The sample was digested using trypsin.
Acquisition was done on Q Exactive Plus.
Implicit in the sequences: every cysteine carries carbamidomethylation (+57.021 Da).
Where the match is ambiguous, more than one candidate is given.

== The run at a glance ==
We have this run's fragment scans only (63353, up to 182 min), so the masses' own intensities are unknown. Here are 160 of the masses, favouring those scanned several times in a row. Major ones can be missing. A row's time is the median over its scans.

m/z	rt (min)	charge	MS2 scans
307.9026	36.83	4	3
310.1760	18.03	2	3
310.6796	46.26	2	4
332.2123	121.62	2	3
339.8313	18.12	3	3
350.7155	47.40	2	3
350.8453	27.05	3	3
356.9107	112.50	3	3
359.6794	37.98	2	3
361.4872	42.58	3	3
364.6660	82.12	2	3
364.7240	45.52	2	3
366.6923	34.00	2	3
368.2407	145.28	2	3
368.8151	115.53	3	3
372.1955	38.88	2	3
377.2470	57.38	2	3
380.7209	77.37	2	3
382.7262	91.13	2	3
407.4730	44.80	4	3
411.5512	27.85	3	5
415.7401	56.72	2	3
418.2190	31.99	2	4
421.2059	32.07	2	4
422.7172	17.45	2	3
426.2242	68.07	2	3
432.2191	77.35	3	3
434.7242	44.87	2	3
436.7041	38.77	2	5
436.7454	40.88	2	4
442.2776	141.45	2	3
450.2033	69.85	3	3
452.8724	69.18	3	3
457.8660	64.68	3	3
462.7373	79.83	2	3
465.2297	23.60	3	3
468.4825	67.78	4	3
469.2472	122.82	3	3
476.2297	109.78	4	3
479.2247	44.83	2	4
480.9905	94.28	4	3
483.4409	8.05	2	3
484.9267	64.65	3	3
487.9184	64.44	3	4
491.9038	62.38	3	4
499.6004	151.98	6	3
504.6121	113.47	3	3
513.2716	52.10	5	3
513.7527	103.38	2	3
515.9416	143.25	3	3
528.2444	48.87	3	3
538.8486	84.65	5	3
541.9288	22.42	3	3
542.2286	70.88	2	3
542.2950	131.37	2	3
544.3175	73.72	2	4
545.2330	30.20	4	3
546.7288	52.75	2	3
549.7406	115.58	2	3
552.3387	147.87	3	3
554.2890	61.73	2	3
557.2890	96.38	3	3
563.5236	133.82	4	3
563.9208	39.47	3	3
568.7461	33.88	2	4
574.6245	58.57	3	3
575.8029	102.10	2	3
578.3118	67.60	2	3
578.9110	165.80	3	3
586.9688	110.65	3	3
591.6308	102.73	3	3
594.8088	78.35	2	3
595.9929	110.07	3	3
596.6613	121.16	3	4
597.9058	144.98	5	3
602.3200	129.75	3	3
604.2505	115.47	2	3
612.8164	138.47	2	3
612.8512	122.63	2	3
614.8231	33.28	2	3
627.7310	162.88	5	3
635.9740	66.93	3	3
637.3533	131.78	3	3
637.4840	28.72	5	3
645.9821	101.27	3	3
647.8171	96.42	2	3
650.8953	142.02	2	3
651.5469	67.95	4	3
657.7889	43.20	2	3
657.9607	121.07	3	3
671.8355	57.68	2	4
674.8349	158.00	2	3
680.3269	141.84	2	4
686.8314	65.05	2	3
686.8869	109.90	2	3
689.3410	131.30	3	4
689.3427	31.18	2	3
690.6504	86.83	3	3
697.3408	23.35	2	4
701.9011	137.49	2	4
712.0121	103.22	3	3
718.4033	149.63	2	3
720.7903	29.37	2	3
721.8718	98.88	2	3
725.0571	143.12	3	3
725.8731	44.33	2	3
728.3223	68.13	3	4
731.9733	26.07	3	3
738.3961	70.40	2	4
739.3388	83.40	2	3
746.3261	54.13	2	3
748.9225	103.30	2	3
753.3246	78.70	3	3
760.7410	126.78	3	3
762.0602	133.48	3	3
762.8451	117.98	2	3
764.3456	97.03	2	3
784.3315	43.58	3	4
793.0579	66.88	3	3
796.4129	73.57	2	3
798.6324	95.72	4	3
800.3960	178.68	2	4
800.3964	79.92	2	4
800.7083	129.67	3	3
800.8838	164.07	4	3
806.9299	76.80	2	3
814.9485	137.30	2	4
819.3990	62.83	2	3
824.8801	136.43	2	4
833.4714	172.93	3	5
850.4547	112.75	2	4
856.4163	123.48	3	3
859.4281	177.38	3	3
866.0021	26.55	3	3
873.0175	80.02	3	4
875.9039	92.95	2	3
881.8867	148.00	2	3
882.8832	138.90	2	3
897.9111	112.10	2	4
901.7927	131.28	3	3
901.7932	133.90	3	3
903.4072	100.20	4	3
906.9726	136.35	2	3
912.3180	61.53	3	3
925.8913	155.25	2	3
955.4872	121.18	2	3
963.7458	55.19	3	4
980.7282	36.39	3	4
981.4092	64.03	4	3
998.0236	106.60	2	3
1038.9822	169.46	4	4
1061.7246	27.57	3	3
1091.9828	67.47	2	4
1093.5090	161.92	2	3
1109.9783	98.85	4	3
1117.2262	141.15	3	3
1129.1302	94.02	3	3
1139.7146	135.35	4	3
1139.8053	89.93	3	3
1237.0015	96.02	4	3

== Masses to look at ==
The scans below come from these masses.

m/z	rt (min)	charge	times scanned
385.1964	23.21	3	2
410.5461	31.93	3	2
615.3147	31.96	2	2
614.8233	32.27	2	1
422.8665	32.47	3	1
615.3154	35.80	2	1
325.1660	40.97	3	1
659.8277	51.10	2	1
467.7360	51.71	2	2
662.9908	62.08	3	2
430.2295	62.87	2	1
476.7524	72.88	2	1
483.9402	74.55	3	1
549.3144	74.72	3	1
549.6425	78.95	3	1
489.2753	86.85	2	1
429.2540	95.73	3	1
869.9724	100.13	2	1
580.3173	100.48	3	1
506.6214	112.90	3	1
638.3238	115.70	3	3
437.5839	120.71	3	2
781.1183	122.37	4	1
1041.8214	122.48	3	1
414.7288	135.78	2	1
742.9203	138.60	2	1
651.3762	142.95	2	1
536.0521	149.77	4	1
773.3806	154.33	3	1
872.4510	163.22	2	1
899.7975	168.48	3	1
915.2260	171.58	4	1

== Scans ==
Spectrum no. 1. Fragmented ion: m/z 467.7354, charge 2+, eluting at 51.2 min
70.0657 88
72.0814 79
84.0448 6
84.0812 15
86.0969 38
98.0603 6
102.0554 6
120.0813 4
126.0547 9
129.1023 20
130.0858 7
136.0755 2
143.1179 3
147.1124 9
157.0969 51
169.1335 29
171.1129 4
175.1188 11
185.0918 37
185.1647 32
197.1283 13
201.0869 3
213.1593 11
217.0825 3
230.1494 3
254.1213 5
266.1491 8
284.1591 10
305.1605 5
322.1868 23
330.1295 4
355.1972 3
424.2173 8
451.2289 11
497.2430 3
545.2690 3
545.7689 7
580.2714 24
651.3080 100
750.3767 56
Explained peaks: y1 +R = 175.1188 | y2 +F = 322.1868 | y3 +E = 451.2289 | y4 +E = 580.2714 | y5 +A = 651.3080 | y6 +V = 750.3767 | y7^2 +P = 424.2173 | b2 +SP = 185.0918 | b3 +V = 284.1591 | b4 +A = 355.1972 | y2-NH3 = 305.1605 | b3-H2O = 266.1491 | a2 = 157.0969 | int. VA-CO = 143.1179 | int. PV-CO = 169.1335 | int. VA = 171.1129 | int. PV = 197.1283 | int. AE = 201.0869 | int. AEE = 330.1295 | imm P = 70.0657 | imm V = 72.0814 | imm E-H2O = 84.0448 | imm E = 102.0554 | imm F = 120.0813
First choice: SPVAEEFR
Confidence in the match: 0.99
Could also be: none in contention

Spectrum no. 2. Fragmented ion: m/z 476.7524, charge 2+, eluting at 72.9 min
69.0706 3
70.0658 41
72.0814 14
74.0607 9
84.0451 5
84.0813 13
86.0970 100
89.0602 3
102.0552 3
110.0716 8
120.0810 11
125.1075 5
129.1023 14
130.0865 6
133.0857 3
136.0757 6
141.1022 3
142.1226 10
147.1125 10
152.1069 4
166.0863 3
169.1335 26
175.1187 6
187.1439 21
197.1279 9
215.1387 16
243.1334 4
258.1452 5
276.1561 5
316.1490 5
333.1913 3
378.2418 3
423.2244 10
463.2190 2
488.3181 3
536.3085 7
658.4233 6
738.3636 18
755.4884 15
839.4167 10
Explained peaks: y1 +K = 147.1125 | y2 +E = 276.1561 | y3 +F = 423.2244 | y4 +I = 536.3085 | y6 +SD = 738.3636 | y7 +T = 839.4167 | b2 +LT = 215.1387 | y1-H2O = 129.1023 | y1-NH3 = 130.0865 | y2-H2O = 258.1452 | b2-H2O = 197.1279 | a2 = 187.1439 | int. SDI = 316.1490 | int. SDIF = 463.2190 | imm T = 74.0607 | imm E-H2O = 84.0451 | imm K-NH3 = 84.0813 | imm L/I = 86.0970 | imm E = 102.0552 | imm F = 120.0810
First choice: LTSDIFEK
Confidence in the match: 0.99
Could also be: none in contention

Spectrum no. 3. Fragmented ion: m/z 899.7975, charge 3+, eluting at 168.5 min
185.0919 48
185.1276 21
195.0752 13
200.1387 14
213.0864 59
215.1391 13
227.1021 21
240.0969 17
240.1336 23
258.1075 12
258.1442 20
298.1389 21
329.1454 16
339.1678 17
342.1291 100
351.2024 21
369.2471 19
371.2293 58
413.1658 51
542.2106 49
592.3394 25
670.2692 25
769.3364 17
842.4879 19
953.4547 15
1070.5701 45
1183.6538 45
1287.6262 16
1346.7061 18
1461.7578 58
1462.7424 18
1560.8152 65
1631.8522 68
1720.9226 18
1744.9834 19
Explained peaks: y3 +GFK = 351.2024 | y4^2 +Q = 240.1336 | y5 +L = 592.3394 | y7 +HL = 842.4879 | y9 +NN = 1070.5701 | y10 +L = 1183.6538 | y12 +DY = 1461.7578 | y13 +V = 1560.8152 | y14 +A = 1631.8522 | b2 +DP = 213.0864 | b3 +E = 342.1291 | b4 +A = 413.1658 | b5 +E = 542.2106 | b6 +Q = 670.2692 | b7 +V = 769.3364 | b9 +AL = 953.4547 | b2-H2O = 195.0752 | a2 = 185.0919 | int. AL = 185.1276 | int. PE = 227.1021 | int. EQ-H2O = 240.0969 | int. EQ = 258.1075 | int. PEA = 298.1389 | int. AEQ = 329.1454 | int. ALLA = 369.2471
First choice: DPEAEQVALLAVDYLNNHLLQGFK
Confidence in the match: 0.99
Could also be: none in contention

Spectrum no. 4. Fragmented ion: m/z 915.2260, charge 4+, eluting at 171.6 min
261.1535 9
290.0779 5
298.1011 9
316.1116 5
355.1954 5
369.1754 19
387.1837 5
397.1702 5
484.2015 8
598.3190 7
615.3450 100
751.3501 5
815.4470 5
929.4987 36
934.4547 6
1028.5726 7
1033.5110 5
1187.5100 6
Explained peaks: y2 +NK = 261.1535 | y6 = 615.3450 | y8 +SL = 815.4470 | y9 +N = 929.4987 | y10 +V = 1028.5726 | b3 +EAD = 316.1116 | b9 = 934.4547 | b10 +V = 1033.5110 | y6-NH3 = 598.3190 | b3-H2O = 298.1011 | b4-H2O = 397.1702 | b5-H2O = 484.2015 | int. CE = 290.0779 | int. SLPG = 355.1954
First choice: EADVSLTAFVLIALQEARDICEGQVNSLPGSINK
Confidence in the match: 0.60
Could also be: none in contention

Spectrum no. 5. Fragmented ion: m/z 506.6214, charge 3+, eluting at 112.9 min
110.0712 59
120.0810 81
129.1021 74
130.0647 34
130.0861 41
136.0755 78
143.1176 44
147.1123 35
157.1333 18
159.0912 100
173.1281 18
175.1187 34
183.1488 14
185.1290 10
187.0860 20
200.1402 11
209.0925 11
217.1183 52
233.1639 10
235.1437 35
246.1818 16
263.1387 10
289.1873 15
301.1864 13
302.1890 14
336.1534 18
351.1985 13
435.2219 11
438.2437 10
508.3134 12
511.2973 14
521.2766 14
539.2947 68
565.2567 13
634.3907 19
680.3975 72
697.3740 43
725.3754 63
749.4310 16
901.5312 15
Explained peaks: y1 +K = 147.1123 | y2 +V = 246.1818 | y3^2 +V = 173.1281 | y4 +Y = 508.3134 | y6 +TA = 680.3975 | b4 = 438.2437 | b5 +T = 539.2947 | b6 +W = 725.3754 | y1-H2O = 129.1021 | y1-NH3 = 130.0861 | b5-H2O = 521.2766 | a5 = 511.2973 | a6 = 697.3740 | int. YV-CO = 235.1437 | int. YV = 263.1387 | int. TAY = 336.1534 | int. TAYV = 435.2219 | imm Y = 136.0755 | imm W = 159.0912
First choice: RPPSTWLTAYVVK
Confidence in the match: 0.99
Could also be: none in contention

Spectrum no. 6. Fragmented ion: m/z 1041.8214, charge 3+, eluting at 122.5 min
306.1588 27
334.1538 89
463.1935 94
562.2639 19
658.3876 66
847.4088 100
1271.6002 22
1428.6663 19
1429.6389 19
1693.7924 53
Explained peaks: y5 = 658.3876 | y15 = 1693.7924 | y15^2 = 847.4088 | b2 +FW = 334.1538 | b3 +E = 463.1935 | b4 +V = 562.2639 | y23-H2O^2 = 1271.6002 | a2 = 306.1588
First choice: FWEVISDEHGIDPSGTYRGDSDLQLER at M+2
Confidence in the match: 0.60
Could also be: none in contention

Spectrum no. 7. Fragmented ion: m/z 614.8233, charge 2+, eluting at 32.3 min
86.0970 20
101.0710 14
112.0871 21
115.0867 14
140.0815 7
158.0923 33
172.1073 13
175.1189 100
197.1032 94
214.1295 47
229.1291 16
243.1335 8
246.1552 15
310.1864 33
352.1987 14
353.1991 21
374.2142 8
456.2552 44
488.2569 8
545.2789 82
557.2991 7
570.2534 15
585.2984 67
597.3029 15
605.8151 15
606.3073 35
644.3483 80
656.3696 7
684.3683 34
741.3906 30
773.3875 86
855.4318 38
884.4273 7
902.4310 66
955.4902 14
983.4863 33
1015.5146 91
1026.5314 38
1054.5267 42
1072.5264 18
Explained peaks: y1 +R = 175.1189 | y2 +A = 246.1552 | y3 +Q = 374.2142 | y4 +N = 488.2569 | y5 +G = 545.2789 | y6 +V = 644.3483 | y7 +E = 773.3875 | y8 +E = 902.4310 | y9 +L = 1015.5146 | b2 +GR = 214.1295 | b4 +LE = 456.2552 | b5 +E = 585.2984 | b6 +V = 684.3683 | b7 +G = 741.3906 | b8 +N = 855.4318 | b9 +Q = 983.4863 | b10 +A = 1054.5267 | y1-NH3 = 158.0923 | y2-NH3 = 229.1291 | y8-H2O = 884.4273 | b2-NH3 = 197.1032 | b3-NH3 = 310.1864 | a6 = 656.3696 | a9 = 955.4902 | a10 = 1026.5314 | precursor-H2O^2 = 605.8151 | precursor-NH3^2 = 606.3073 | int. LE = 243.1335 | imm L/I = 86.0970 | imm Q = 101.0710 | imm R-NH3 = 112.0871
First choice: GRLEEVGNQAR
Confidence in the match: 0.99
Could also be: none in contention

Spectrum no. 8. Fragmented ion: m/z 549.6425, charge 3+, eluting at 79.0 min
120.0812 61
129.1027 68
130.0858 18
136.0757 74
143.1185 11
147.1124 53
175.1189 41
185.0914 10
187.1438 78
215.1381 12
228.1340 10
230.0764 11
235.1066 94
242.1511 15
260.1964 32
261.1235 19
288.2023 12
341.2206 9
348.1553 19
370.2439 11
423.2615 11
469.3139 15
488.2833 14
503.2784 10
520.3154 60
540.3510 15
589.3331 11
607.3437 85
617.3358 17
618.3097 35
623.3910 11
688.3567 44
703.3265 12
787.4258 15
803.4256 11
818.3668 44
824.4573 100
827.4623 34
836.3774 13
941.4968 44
Explained peaks: y1 +K = 147.1124 | y2 +I = 260.1964 | y3 +Y = 423.2615 | y4 +P = 520.3154 | y5 +S = 607.3437 | b3 +KLQ = 370.2439 | b4 +V = 469.3139 | b5 +A = 540.3510 | b8 +TAN[Deamidated] = 827.4623 | b9 +N = 941.4968 | y1-H2O = 129.1027 | y1-NH3 = 130.0858 | y4-NH3 = 503.2784 | y5-H2O = 589.3331 | y7-NH3 = 803.4256 | b6-H2O = 623.3910 | int. LQV = 341.2206 | int. SPY = 348.1553 | imm Y = 136.0757
First choice: KLQVATAN[Deamidated]NVSPYIK
Confidence in the match: 0.90
Could also be: none in contention

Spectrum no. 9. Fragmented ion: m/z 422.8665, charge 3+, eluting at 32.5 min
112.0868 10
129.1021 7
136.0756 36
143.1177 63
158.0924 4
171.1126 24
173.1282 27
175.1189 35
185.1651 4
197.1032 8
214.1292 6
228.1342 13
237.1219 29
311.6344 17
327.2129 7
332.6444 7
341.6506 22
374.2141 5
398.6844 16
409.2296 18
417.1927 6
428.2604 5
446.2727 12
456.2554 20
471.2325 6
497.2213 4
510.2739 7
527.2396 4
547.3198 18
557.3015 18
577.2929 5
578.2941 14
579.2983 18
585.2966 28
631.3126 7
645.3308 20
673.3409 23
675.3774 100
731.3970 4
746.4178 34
Explained peaks: no ion series assigned
First choice: no peptide assigned

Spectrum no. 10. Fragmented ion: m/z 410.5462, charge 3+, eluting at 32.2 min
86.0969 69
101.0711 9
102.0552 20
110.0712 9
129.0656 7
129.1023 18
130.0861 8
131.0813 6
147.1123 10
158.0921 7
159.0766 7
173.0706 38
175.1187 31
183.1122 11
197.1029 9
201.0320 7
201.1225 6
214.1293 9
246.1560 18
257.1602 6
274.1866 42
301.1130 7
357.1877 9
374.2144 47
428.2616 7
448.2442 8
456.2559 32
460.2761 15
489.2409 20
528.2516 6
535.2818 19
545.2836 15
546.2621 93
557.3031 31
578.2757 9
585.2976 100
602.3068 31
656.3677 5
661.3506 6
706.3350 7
Relative to scan 7, this peptide measures about 0.98 Da heavier. The peaks in common include scan 7's b2, b4, b5, y1, y2 and y3. Moved by the same mass: that scan's y4 to 489.2409, y5 to 546.2621.
Explained peaks: y1 +R = 175.1187 | y2 +A = 246.1560 | y3 +Q = 374.2144 | y4 +N[Deamidated] = 489.2409 | y5 +G = 546.2621 | b2 +GR = 214.1293 | b4 +LE = 456.2559 | b5 +E = 585.2976 | y1-NH3 = 158.0921 | y3-NH3 = 357.1877 | b2-NH3 = 197.1029 | a4 = 428.2616 | a5 = 557.3031 | int. GN[Deamidated]Q = 301.1130 | imm L/I = 86.0969 | imm Q = 101.0711 | imm E = 102.0552
First choice: GRLEEVGN[Deamidated]QAR
Confidence in the match: 0.95
Could also be: none in contention

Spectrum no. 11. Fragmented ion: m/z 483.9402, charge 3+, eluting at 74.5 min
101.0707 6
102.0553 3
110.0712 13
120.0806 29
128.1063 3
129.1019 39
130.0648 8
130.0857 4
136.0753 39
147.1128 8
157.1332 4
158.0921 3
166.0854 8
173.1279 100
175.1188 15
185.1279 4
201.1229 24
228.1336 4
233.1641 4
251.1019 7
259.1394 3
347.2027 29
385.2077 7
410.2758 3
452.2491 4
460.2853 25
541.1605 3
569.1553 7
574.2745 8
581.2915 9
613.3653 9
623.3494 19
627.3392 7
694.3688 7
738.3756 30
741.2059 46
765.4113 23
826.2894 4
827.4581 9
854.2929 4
Explained peaks: y1 +R = 175.1188 | y3 +AT = 347.2027 | y4 +L = 460.2853 | y5 +Y = 623.3494 | y6 +D = 738.3756 | b2 +TV = 201.1229 | b6 = 613.3653 | b8 +VD = 827.4581 | y1-NH3 = 158.0921 | y2-NH3 = 259.1394 | b4-H2O = 410.2758 | a2 = 173.1279 | int. LA-CO = 157.1332 | int. LA = 185.1279 | int. VQ = 228.1336 | imm Q = 101.0707 | imm Y = 136.0753
First choice: TVKVQGVDYLATR
Confidence in the match: 0.99
Could also be: none in contention

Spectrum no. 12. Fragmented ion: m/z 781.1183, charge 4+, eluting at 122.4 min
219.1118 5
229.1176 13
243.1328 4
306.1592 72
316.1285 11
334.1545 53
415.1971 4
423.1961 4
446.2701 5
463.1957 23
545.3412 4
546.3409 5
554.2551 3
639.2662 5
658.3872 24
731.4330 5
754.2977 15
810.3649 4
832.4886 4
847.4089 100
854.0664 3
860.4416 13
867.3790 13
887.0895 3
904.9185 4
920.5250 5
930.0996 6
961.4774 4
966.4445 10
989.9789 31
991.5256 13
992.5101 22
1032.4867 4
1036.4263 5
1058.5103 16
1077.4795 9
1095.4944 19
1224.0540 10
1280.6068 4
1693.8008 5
Explained peaks: y5 = 658.3872 | y7 +SD = 860.4416 | y9 +GD = 1032.4867 | y15 = 1693.8008 | y15^2 = 847.4089 | y16^2 +D = 904.9185 | y17^2 +I = 961.4774 | y18^2 +G = 989.9789 | y19^2 +H = 1058.5103 | y22^2 +SDE = 1224.0540 | y23^2 +I = 1280.6068 | y23^3 = 854.0664 | y24^3 +V = 887.0895 | y25^3 +E = 930.0996 | b2 +FW = 334.1545 | b3 +E = 463.1957 | a2 = 306.1592 | int. EV = 229.1176 | int. LE = 243.1328 | int. WE = 316.1285 | int. WEV = 415.1971 | int. HGID = 423.1961
First choice: FWEVISDEHGIDPSGTYRGDSDLQLER
Confidence in the match: 0.90
Could also be: none in contention

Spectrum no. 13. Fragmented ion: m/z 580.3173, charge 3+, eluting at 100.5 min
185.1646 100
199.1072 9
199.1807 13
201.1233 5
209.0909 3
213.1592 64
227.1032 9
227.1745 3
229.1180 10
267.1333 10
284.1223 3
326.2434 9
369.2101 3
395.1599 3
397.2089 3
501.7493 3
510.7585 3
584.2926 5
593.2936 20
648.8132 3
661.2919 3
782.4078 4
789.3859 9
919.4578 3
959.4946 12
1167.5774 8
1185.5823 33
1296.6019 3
Explained peaks: y2 +TF = 267.1333 | y5 +QEH = 661.2919 | y6 +K = 789.3859 | y8 +GI = 959.4946 | y10 +PE = 1185.5823 | y10^2 = 593.2936 | b2 +VL = 213.1592 | b3 +I = 326.2434 | y10-H2O = 1167.5774 | y10-H2O^2 = 584.2926 | y11-H2O^2 = 648.8132 | a2 = 185.1646 | int. EP-CO = 199.1072 | int. LI-CO = 199.1807 | int. VE-CO = 201.1233 | int. EP-H2O = 209.0909 | int. EP = 227.1032 | int. LI = 227.1745 | int. VE = 229.1180 | int. PEG = 284.1223 | int. PEGI = 397.2089
First choice: VLIVEPEGIKQEHTF
Confidence in the match: 0.99
Could also be: none in contention

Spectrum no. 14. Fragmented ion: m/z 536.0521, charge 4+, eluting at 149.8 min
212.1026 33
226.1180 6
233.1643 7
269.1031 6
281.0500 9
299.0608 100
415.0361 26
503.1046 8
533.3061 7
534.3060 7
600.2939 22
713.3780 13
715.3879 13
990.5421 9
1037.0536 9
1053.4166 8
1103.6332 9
Explained peaks: y9 = 990.5421 | y10 +I = 1103.6332 | b2 +HM = 269.1031 | b5 +FAL = 600.2939 | b6 +L = 713.3780
First choice: HMFALLLPNISDASIELKK at M+1
Confidence in the match: 0.90
Could also be: none in contention

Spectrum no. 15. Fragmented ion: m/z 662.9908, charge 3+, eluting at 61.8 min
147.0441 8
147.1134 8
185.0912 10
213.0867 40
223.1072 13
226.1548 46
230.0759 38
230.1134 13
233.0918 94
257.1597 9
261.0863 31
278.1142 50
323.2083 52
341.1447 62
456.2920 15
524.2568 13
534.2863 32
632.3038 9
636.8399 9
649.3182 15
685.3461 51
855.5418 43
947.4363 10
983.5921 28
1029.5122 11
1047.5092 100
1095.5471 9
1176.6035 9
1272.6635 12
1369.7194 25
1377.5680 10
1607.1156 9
Explained peaks: y1 +K = 147.1134 | y5 = 534.2863 | y6 +D = 649.3182 | y10 = 1047.5092 | y10^2 = 524.2568 | y12 +PK = 1272.6635 | y12^2 = 636.8399 | y13 +P = 1369.7194 | b2 +YN = 278.1142 | y2-H2O = 257.1597 | y10-H2O = 1029.5122 | b2-NH3 = 261.0863 | int. PPK = 323.2083 | int. PDQ = 341.1447
First choice: YNPDQPPKPGMIDSATQK
Confidence in the match: 0.90
Could also be: none in contention

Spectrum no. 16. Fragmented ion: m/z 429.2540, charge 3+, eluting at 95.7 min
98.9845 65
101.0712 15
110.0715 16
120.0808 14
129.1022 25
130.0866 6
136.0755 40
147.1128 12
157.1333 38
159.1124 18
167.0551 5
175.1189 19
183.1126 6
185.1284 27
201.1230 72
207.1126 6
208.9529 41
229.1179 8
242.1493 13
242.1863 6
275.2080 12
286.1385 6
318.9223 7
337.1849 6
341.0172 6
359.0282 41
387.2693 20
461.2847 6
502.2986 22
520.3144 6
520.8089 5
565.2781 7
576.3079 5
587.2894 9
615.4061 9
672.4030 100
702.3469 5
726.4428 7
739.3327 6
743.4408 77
Explained peaks: y1 +K = 147.1128 | y2 +K = 275.2080 | b2 +DL = 229.1179 | y1-H2O = 129.1022 | y1-NH3 = 130.0866 | y6-NH3 = 726.4428 | y9-H2O^2 = 520.3144 | y9-NH3^2 = 520.8089 | a2 = 201.1230 | imm Q = 101.0712
First choice: DLQSVQNLLKK
Confidence in the match: 0.90
Could also be: none in contention

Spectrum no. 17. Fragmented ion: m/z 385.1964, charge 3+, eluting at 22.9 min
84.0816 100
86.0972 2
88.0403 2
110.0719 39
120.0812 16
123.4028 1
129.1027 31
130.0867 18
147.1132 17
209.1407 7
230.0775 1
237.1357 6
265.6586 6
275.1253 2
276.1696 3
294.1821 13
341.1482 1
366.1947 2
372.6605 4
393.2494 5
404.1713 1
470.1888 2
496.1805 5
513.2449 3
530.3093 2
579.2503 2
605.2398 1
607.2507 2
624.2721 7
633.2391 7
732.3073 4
Explained peaks: y1 +K = 147.1132 | y2 +F = 294.1821 | y3 +V = 393.2494 | y4 +H = 530.3093 | y4^2 = 265.6586 | y8^2 = 513.2449 | b5 = 624.2721 | y1-H2O = 129.1027 | y1-NH3 = 130.0867 | y2-H2O = 276.1696 | b3-NH3 = 341.1482 | b4-NH3 = 470.1888 | b5-NH3 = 607.2507 | b6-NH3^2 = 372.6605 | int. HV-CO = 209.1407 | int. DN = 230.0775 | int. HV = 237.1357 | int. HH = 275.1253 | int. EHH = 404.1713 | int. DNEH = 496.1805 | imm K-NH3 = 84.0816 | imm D = 88.0403 | imm H = 110.0719 | imm F = 120.0812
First choice: KDNEHHVFK
Confidence in the match: 0.99
Could also be: none in contention

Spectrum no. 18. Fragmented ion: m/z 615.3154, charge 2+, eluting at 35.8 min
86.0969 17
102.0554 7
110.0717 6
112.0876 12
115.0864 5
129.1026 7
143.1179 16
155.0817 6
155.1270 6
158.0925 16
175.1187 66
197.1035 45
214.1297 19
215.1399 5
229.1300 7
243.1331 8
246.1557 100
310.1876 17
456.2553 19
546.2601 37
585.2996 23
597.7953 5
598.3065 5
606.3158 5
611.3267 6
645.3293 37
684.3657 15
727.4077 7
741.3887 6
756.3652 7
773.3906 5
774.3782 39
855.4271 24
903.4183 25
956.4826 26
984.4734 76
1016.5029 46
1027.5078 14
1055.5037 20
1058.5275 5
The same neutral mass as scan 10, at another charge, but 4 min later. A modification may sit on another residue here, which would move the fragments between the two sites. The peaks in common include that scan's b2, b4, b5, y1, y2 and y5.
Explained peaks: y1 +R = 175.1187 | y2 +A = 246.1557 | y5 +GNQ[Deamidated] = 546.2601 | y6 +V = 645.3293 | y7 +E = 774.3782 | y8 +E = 903.4183 | y9 +L = 1016.5029 | b2 +GR = 214.1297 | b4 +LE = 456.2553 | b5 +E = 585.2996 | b6 +V = 684.3657 | b7 +G = 741.3887 | b8 +N = 855.4271 | b9 +Q[Deamidated] = 984.4734 | b10 +A = 1055.5037 | y1-NH3 = 158.0925 | y2-NH3 = 229.1300 | y7-H2O = 756.3652 | b2-NH3 = 197.1035 | b3-NH3 = 310.1876 | a9 = 956.4826 | precursor-H2O^2 = 606.3158 | int. LE-CO = 215.1399 | int. LE = 243.1331 | imm L/I = 86.0969 | imm E = 102.0554 | imm R-NH3 = 112.0876
First choice: GRLEEVGNQ[Deamidated]AR
Confidence in the match: 0.99
Could also be: none in contention

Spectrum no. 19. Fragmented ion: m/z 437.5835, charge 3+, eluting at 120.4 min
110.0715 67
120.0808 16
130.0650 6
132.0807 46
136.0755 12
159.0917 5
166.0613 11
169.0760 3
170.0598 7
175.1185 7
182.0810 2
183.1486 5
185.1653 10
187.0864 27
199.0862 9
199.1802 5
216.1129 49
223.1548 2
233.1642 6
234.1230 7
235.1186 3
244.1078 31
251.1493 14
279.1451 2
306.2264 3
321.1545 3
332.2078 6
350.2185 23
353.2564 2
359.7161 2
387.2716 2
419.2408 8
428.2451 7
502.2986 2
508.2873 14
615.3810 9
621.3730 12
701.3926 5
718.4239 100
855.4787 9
Explained peaks: y1 +R = 175.1185 | y4 +GLY = 508.2873 | y5 +L = 621.3730 | y6 +P = 718.4239 | y6^2 = 359.7161 | y7 +H = 855.4787 | y7^2 = 428.2451 | b2 +GW = 244.1078 | y2-NH3 = 321.1545 | y6-NH3 = 701.3926 | a2 = 216.1129 | int. IH-CO = 223.1548 | int. HP = 235.1186 | int. IH = 251.1493 | int. VIH = 350.2185 | imm H = 110.0715 | imm Y = 136.0755 | imm W = 159.0917
First choice: GWVIHPLGLYR
Confidence in the match: 0.98
Could also be: none in contention

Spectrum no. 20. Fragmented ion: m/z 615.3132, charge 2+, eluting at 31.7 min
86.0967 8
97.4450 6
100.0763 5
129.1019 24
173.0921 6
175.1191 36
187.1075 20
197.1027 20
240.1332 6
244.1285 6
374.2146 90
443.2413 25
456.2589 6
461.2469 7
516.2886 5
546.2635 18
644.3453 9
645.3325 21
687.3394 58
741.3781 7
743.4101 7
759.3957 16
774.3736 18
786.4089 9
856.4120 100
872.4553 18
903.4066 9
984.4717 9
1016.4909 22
Same precursor as scan 18, but 4 min earlier. A modification may sit on another residue here, which would move the fragments between the two sites. The peaks in common include scan 18's b7, b9, y1, y5, y6, y7, y8 and y9.
Explained peaks: y1 +R = 175.1191 | y3 +QA = 374.2146 | y5 +GN[Deamidated] = 546.2635 | y6 +V = 645.3325 | y7 +E = 774.3736 | y8 +E = 903.4066 | y9 +L = 1016.4909 | b4 = 456.2589 | b7 +EVG = 741.3781 | b8 +N[Deamidated] = 856.4120 | b9 +Q = 984.4717 | b2-NH3 = 197.1027 | imm L/I = 86.0967
First choice: GRLEEVGN[Deamidated]QAR
Confidence in the match: 0.99
Could also be: none in contention

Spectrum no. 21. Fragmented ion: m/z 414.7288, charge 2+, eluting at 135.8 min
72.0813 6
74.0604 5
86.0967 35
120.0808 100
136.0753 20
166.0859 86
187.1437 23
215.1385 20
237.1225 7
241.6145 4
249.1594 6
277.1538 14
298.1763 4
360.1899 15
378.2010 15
Explained peaks: y1 +F = 166.0859 | y2 +A = 237.1225 | b2 +TL = 215.1385 | b3 +Y = 378.2010 | b3-H2O = 360.1899 | a1 = 74.0604 | a2 = 187.1437 | int. LY-CO = 249.1594 | int. LY = 277.1538 | imm L/I = 86.0967 | imm F = 120.0808 | imm Y = 136.0753
First choice: TLYLTAF
Confidence in the match: 0.90
Could also be: none in contention

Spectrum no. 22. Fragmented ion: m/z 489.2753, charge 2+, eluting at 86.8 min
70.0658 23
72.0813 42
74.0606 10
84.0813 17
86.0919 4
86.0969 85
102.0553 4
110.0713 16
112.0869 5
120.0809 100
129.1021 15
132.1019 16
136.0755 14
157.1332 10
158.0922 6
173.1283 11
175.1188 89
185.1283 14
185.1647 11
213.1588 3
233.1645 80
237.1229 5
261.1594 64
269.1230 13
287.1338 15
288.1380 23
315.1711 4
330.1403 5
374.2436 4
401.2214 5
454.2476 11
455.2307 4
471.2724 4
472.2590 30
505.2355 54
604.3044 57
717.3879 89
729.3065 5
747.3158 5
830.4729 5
Explained peaks: y1 +R = 175.1188 | y5 = 505.2355 | y6 +V = 604.3044 | y7 +L = 717.3879 | y8 +L = 830.4729 | b2 +FL = 261.1594 | b3 +L = 374.2436 | y1-NH3 = 158.0922 | y3-NH3 = 330.1403 | a2 = 233.1645 | int. LV-CO = 185.1647 | int. LV = 213.1588 | imm V = 72.0813 | imm L/I = 86.0969 | imm R-NH3 = 112.0869 | imm F = 120.0809
First choice: FLLVSAGDR
Confidence in the match: 0.99
Could also be: none in contention

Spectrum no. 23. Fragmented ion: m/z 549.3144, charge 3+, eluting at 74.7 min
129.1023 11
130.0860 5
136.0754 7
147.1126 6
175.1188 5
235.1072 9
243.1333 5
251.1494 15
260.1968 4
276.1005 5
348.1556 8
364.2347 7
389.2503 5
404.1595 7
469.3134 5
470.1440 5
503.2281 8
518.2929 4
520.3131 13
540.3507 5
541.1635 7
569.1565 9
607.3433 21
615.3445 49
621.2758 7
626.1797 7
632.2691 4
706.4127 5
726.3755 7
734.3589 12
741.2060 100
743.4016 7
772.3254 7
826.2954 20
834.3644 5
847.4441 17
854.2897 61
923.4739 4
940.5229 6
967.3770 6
Against scan 8, the neutral mass is about 0.98 Da lighter. The peaks in common include that scan's b4, b5, y1, y2, y4 and y5. Moved by the same mass: scan 8's b9 to 940.5229.
Explained peaks: y1 +K = 147.1126 | y2 +I = 260.1968 | y4 +PY = 520.3131 | y5 +S = 607.3433 | y6 +V = 706.4127 | b4 = 469.3134 | b5 +A = 540.3507 | b9 = 940.5229 | y1-H2O = 129.1023 | y1-NH3 = 130.0860 | imm Y = 136.0754
First choice: KLQVATANNVSPYIK
Confidence in the match: 0.99
Could also be: none in contention

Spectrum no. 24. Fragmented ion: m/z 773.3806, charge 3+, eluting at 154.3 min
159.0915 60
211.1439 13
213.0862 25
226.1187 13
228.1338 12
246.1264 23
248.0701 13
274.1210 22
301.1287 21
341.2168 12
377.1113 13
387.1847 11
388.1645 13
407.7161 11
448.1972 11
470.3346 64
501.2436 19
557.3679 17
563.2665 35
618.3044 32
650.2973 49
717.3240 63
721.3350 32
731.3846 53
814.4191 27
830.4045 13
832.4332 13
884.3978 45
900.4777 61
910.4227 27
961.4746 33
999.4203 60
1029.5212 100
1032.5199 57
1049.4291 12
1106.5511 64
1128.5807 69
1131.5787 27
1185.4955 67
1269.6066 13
Explained peaks: y4 = 470.3346 | y5 +S = 557.3679 | y8 +DNN = 900.4777 | y9 +E = 1029.5212 | y10 +V = 1128.5807 | b3 +SEC = 377.1113 | b6 +INL = 717.3240 | b7 +I = 830.4045 | int. INL = 341.2168 | int. CIN = 388.1645
First choice: SECINLISCIVEDNNSPLIK
Confidence in the match: 0.90
Could also be: none in contention

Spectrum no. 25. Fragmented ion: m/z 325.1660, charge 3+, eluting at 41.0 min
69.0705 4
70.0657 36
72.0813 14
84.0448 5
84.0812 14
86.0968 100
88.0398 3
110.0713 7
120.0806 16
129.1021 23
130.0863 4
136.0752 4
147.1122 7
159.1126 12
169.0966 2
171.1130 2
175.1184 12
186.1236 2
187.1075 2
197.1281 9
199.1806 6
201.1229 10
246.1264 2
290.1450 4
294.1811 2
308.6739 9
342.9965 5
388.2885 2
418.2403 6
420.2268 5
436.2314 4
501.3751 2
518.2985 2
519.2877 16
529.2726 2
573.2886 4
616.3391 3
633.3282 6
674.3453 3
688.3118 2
Explained peaks: y1 +R = 175.1184 | y3 +FN = 436.2314 | y4 +H = 573.2886 | y5 +D = 688.3118 | b2 +SV = 187.1075 | b2-H2O = 169.0966 | a2 = 159.1126 | imm V = 72.0813 | imm D = 88.0398 | imm H = 110.0713 | imm F = 120.0806
First choice: SVVDHFNR
Confidence in the match: 0.80
Could also be: none in contention

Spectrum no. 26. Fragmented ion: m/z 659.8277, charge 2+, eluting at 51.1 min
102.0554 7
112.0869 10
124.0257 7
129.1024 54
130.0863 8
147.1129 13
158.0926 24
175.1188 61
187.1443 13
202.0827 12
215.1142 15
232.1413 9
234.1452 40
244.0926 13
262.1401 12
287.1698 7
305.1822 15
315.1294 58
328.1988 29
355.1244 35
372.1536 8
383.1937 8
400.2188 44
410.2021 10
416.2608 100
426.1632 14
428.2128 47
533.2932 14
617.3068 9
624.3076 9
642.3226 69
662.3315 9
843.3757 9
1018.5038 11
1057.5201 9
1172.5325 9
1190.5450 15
Explained peaks: y1 +K = 147.1129 | y2 +D = 262.1401 | y5 +GLT = 533.2932 | y6 +E = 662.3315 | y9 +NEI = 1018.5038 | y11 +GD = 1190.5450 | b8 = 843.3757 | b10 +LT = 1057.5201 | b11 +D = 1172.5325 | y1-H2O = 129.1024 | y1-NH3 = 130.0863 | imm E = 102.0554
First choice: KGDNEIEGLTDK
Confidence in the match: 0.90
Could also be: none in contention

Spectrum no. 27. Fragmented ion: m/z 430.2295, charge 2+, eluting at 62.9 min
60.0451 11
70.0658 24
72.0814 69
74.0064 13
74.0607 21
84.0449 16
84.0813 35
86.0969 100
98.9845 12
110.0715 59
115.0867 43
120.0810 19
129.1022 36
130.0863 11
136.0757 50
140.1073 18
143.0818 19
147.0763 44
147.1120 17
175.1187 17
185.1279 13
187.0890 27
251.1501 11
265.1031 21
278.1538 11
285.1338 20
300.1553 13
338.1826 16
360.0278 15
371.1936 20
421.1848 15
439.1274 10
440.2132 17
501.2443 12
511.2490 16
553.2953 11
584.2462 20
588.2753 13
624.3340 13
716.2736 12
Explained peaks: y2 +AG = 147.0763 | b2 +IA = 185.1279 | b3 +D = 300.1553 | b4 +A = 371.1936 | b7-H2O = 624.3340 | imm S = 60.0451 | imm L/I = 86.0969
First choice: IADALASAAG
Confidence in the match: 0.70
Could also be: none in contention

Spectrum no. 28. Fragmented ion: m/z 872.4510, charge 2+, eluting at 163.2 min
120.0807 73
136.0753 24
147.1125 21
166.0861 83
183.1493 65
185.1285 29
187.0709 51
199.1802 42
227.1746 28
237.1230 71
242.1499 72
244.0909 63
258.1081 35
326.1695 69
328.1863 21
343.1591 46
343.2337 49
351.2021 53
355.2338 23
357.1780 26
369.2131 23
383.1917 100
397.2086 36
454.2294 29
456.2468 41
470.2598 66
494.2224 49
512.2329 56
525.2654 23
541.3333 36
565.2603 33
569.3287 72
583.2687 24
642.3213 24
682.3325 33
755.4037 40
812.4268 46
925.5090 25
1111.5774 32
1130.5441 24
Explained peaks: y1 +F = 166.0861 | y2 +A = 237.1230 | b2 +LI = 227.1746 | b3 +Q = 355.2338 | b4 +D = 470.2598 | b5 +V = 569.3287 | b6 +W = 755.4037 | b7 +G = 812.4268 | b8 +I = 925.5090 | b10 +EG = 1111.5774 | a2 = 199.1802 | a5 = 541.3333 | int. DAA = 258.1081 | int. PID = 326.1695 | int. QDV = 343.1591 | int. IQD = 357.1780 | int. GPID = 383.1917 | int. IEGP = 397.2086 | int. IQDV = 456.2468 | imm F = 120.0807
First choice: LIQDVWGIEGPIDAAF
Confidence in the match: 0.99
Could also be: none in contention

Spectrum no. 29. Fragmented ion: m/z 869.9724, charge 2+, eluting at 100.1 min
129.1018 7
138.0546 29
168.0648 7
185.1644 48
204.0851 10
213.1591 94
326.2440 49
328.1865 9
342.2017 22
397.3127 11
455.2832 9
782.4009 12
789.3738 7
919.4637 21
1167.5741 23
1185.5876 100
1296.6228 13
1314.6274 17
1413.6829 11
The same neutral mass as scan 13, at another charge and at about the same time. Recurring here: scan 13's b2, b3, y6 and y10.
Explained peaks: y6 = 789.3738 | y10 = 1185.5876 | y11 +E = 1314.6274 | y12 +V = 1413.6829 | b2 +VL = 213.1591 | b3 +I = 326.2440 | y10-H2O = 1167.5741 | y11-H2O = 1296.6228 | a2 = 185.1644 | int. IVE = 342.2017 | int. LIVE = 455.2832
First choice: VLIVEPEGIKQEHTF
Confidence in the match: 0.90
Could also be: none in contention

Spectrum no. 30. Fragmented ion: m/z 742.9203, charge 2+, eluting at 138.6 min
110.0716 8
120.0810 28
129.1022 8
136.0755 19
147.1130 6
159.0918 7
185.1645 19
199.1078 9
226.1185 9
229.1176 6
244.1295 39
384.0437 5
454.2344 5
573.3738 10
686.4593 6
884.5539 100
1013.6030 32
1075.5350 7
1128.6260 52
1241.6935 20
Explained peaks: y5 = 573.3738 | y6 +I = 686.4593 | y8 +PT = 884.5539 | y9 +E = 1013.6030 | y10 +D = 1128.6260 | y11 +L = 1241.6935 | b3 +SGV = 244.1295 | b3-H2O = 226.1185 | b5-H2O = 454.2344 | int. PT = 199.1078 | int. LD = 229.1176
First choice: SGVLDEPTIATILR
Confidence in the match: 0.90
Could also be: none in contention

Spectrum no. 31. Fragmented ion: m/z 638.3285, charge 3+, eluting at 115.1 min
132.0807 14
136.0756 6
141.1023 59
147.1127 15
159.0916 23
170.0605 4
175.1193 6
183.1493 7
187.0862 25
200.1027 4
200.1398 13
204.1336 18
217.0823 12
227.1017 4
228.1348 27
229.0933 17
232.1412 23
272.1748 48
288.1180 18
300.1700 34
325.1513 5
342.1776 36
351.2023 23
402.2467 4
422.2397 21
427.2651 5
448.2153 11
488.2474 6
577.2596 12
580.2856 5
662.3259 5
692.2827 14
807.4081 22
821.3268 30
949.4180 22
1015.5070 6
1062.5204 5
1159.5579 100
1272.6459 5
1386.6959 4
Explained peaks: y1 +R = 175.1193 | y2 +G = 232.1412 | y4 +SE = 448.2153 | y5 +E = 577.2596 | y6 +D = 692.2827 | y7 +E = 821.3268 | y8 +K = 949.4180 | y9 +I = 1062.5204 | y10 +P = 1159.5579 | y10^2 = 580.2856 | y11 +L = 1272.6459 | y12 +N = 1386.6959 | y14^2 +LN = 807.4081 | b2 +LW = 300.1700 | a2 = 272.1748 | int. LN-CO = 200.1398 | int. ES = 217.0823 | int. LN = 228.1348 | int. NN = 229.0933 | int. LNN = 342.1776 | imm W = 159.0916
First choice: LWLNNLPIKEDESEGR
Confidence in the match: 0.99
Could also be: none in contention

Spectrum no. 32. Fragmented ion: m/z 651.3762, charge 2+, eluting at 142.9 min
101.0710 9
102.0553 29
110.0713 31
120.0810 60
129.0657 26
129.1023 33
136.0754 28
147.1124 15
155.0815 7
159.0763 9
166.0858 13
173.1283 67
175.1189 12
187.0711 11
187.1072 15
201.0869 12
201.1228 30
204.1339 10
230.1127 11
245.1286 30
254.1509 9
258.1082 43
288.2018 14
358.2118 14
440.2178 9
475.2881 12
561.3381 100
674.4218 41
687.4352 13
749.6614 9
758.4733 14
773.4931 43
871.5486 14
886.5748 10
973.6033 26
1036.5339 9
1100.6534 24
Explained peaks: y1 +K = 147.1124 | y2 +G = 204.1339 | y5 +PFI = 561.3381 | y6 +L = 674.4218 | y7 +V = 773.4931 | y8 +L = 886.5748 | y9 +S = 973.6033 | b2 +AG = 129.0657 | b3 +E = 258.1082 | y1-H2O = 129.1023 | y2-NH3 = 187.1072 | a2 = 101.0710 | a3 = 230.1127 | int. AS = 159.0763 | int. SL-CO = 173.1283 | int. GE = 187.0711 | int. EA = 201.0869 | int. SL = 201.1228 | int. PF = 245.1286 | int. LPF = 358.2118 | imm E = 102.0553 | imm F = 120.0810
First choice: AGEASLVLPFIGK
Confidence in the match: 0.99
Could also be: none in contention

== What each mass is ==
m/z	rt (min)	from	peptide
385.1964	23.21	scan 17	KDNEHHVFK
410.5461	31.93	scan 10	GRLEEVGN[Deamidated]QAR
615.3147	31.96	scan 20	GRLEEVGN[Deamidated]QAR
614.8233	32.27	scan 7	GRLEEVGNQAR
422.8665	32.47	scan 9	unknown
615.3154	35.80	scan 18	GRLEEVGNQ[Deamidated]AR
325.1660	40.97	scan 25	SVVDHFNR (uncertain)
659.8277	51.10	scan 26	KGDNEIEGLTDK
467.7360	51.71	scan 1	SPVAEEFR
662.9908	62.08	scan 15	YNPDQPPKPGMIDSATQK
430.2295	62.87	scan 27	IADALASAAG (uncertain)
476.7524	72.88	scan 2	LTSDIFEK
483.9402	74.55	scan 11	TVKVQGVDYLATR
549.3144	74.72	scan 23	KLQVATANNVSPYIK
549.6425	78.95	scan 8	KLQVATAN[Deamidated]NVSPYIK
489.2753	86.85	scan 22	FLLVSAGDR
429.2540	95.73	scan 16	DLQSVQNLLKK
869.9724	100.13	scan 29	VLIVEPEGIKQEHTF
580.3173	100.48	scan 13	VLIVEPEGIKQEHTF
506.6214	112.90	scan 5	RPPSTWLTAYVVK
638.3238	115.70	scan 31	LWLNNLPIKEDESEGR
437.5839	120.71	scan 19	GWVIHPLGLYR
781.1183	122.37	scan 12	FWEVISDEHGIDPSGTYRGDSDLQLER
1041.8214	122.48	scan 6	FWEVISDEHGIDPSGTYRGDSDLQLER at M+2 (uncertain)
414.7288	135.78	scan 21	TLYLTAF
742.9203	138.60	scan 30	SGVLDEPTIATILR
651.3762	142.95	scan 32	AGEASLVLPFIGK
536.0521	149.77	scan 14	HMFALLLPNISDASIELKK at M+1
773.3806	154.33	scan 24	SECINLISCIVEDNNSPLIK
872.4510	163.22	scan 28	LIQDVWGIEGPIDAAF
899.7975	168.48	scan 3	DPEAEQVALLAVDYLNNHLLQGFK
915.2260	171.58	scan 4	EADVSLTAFVLIALQEARDICEGQVNSLPGSINK (uncertain)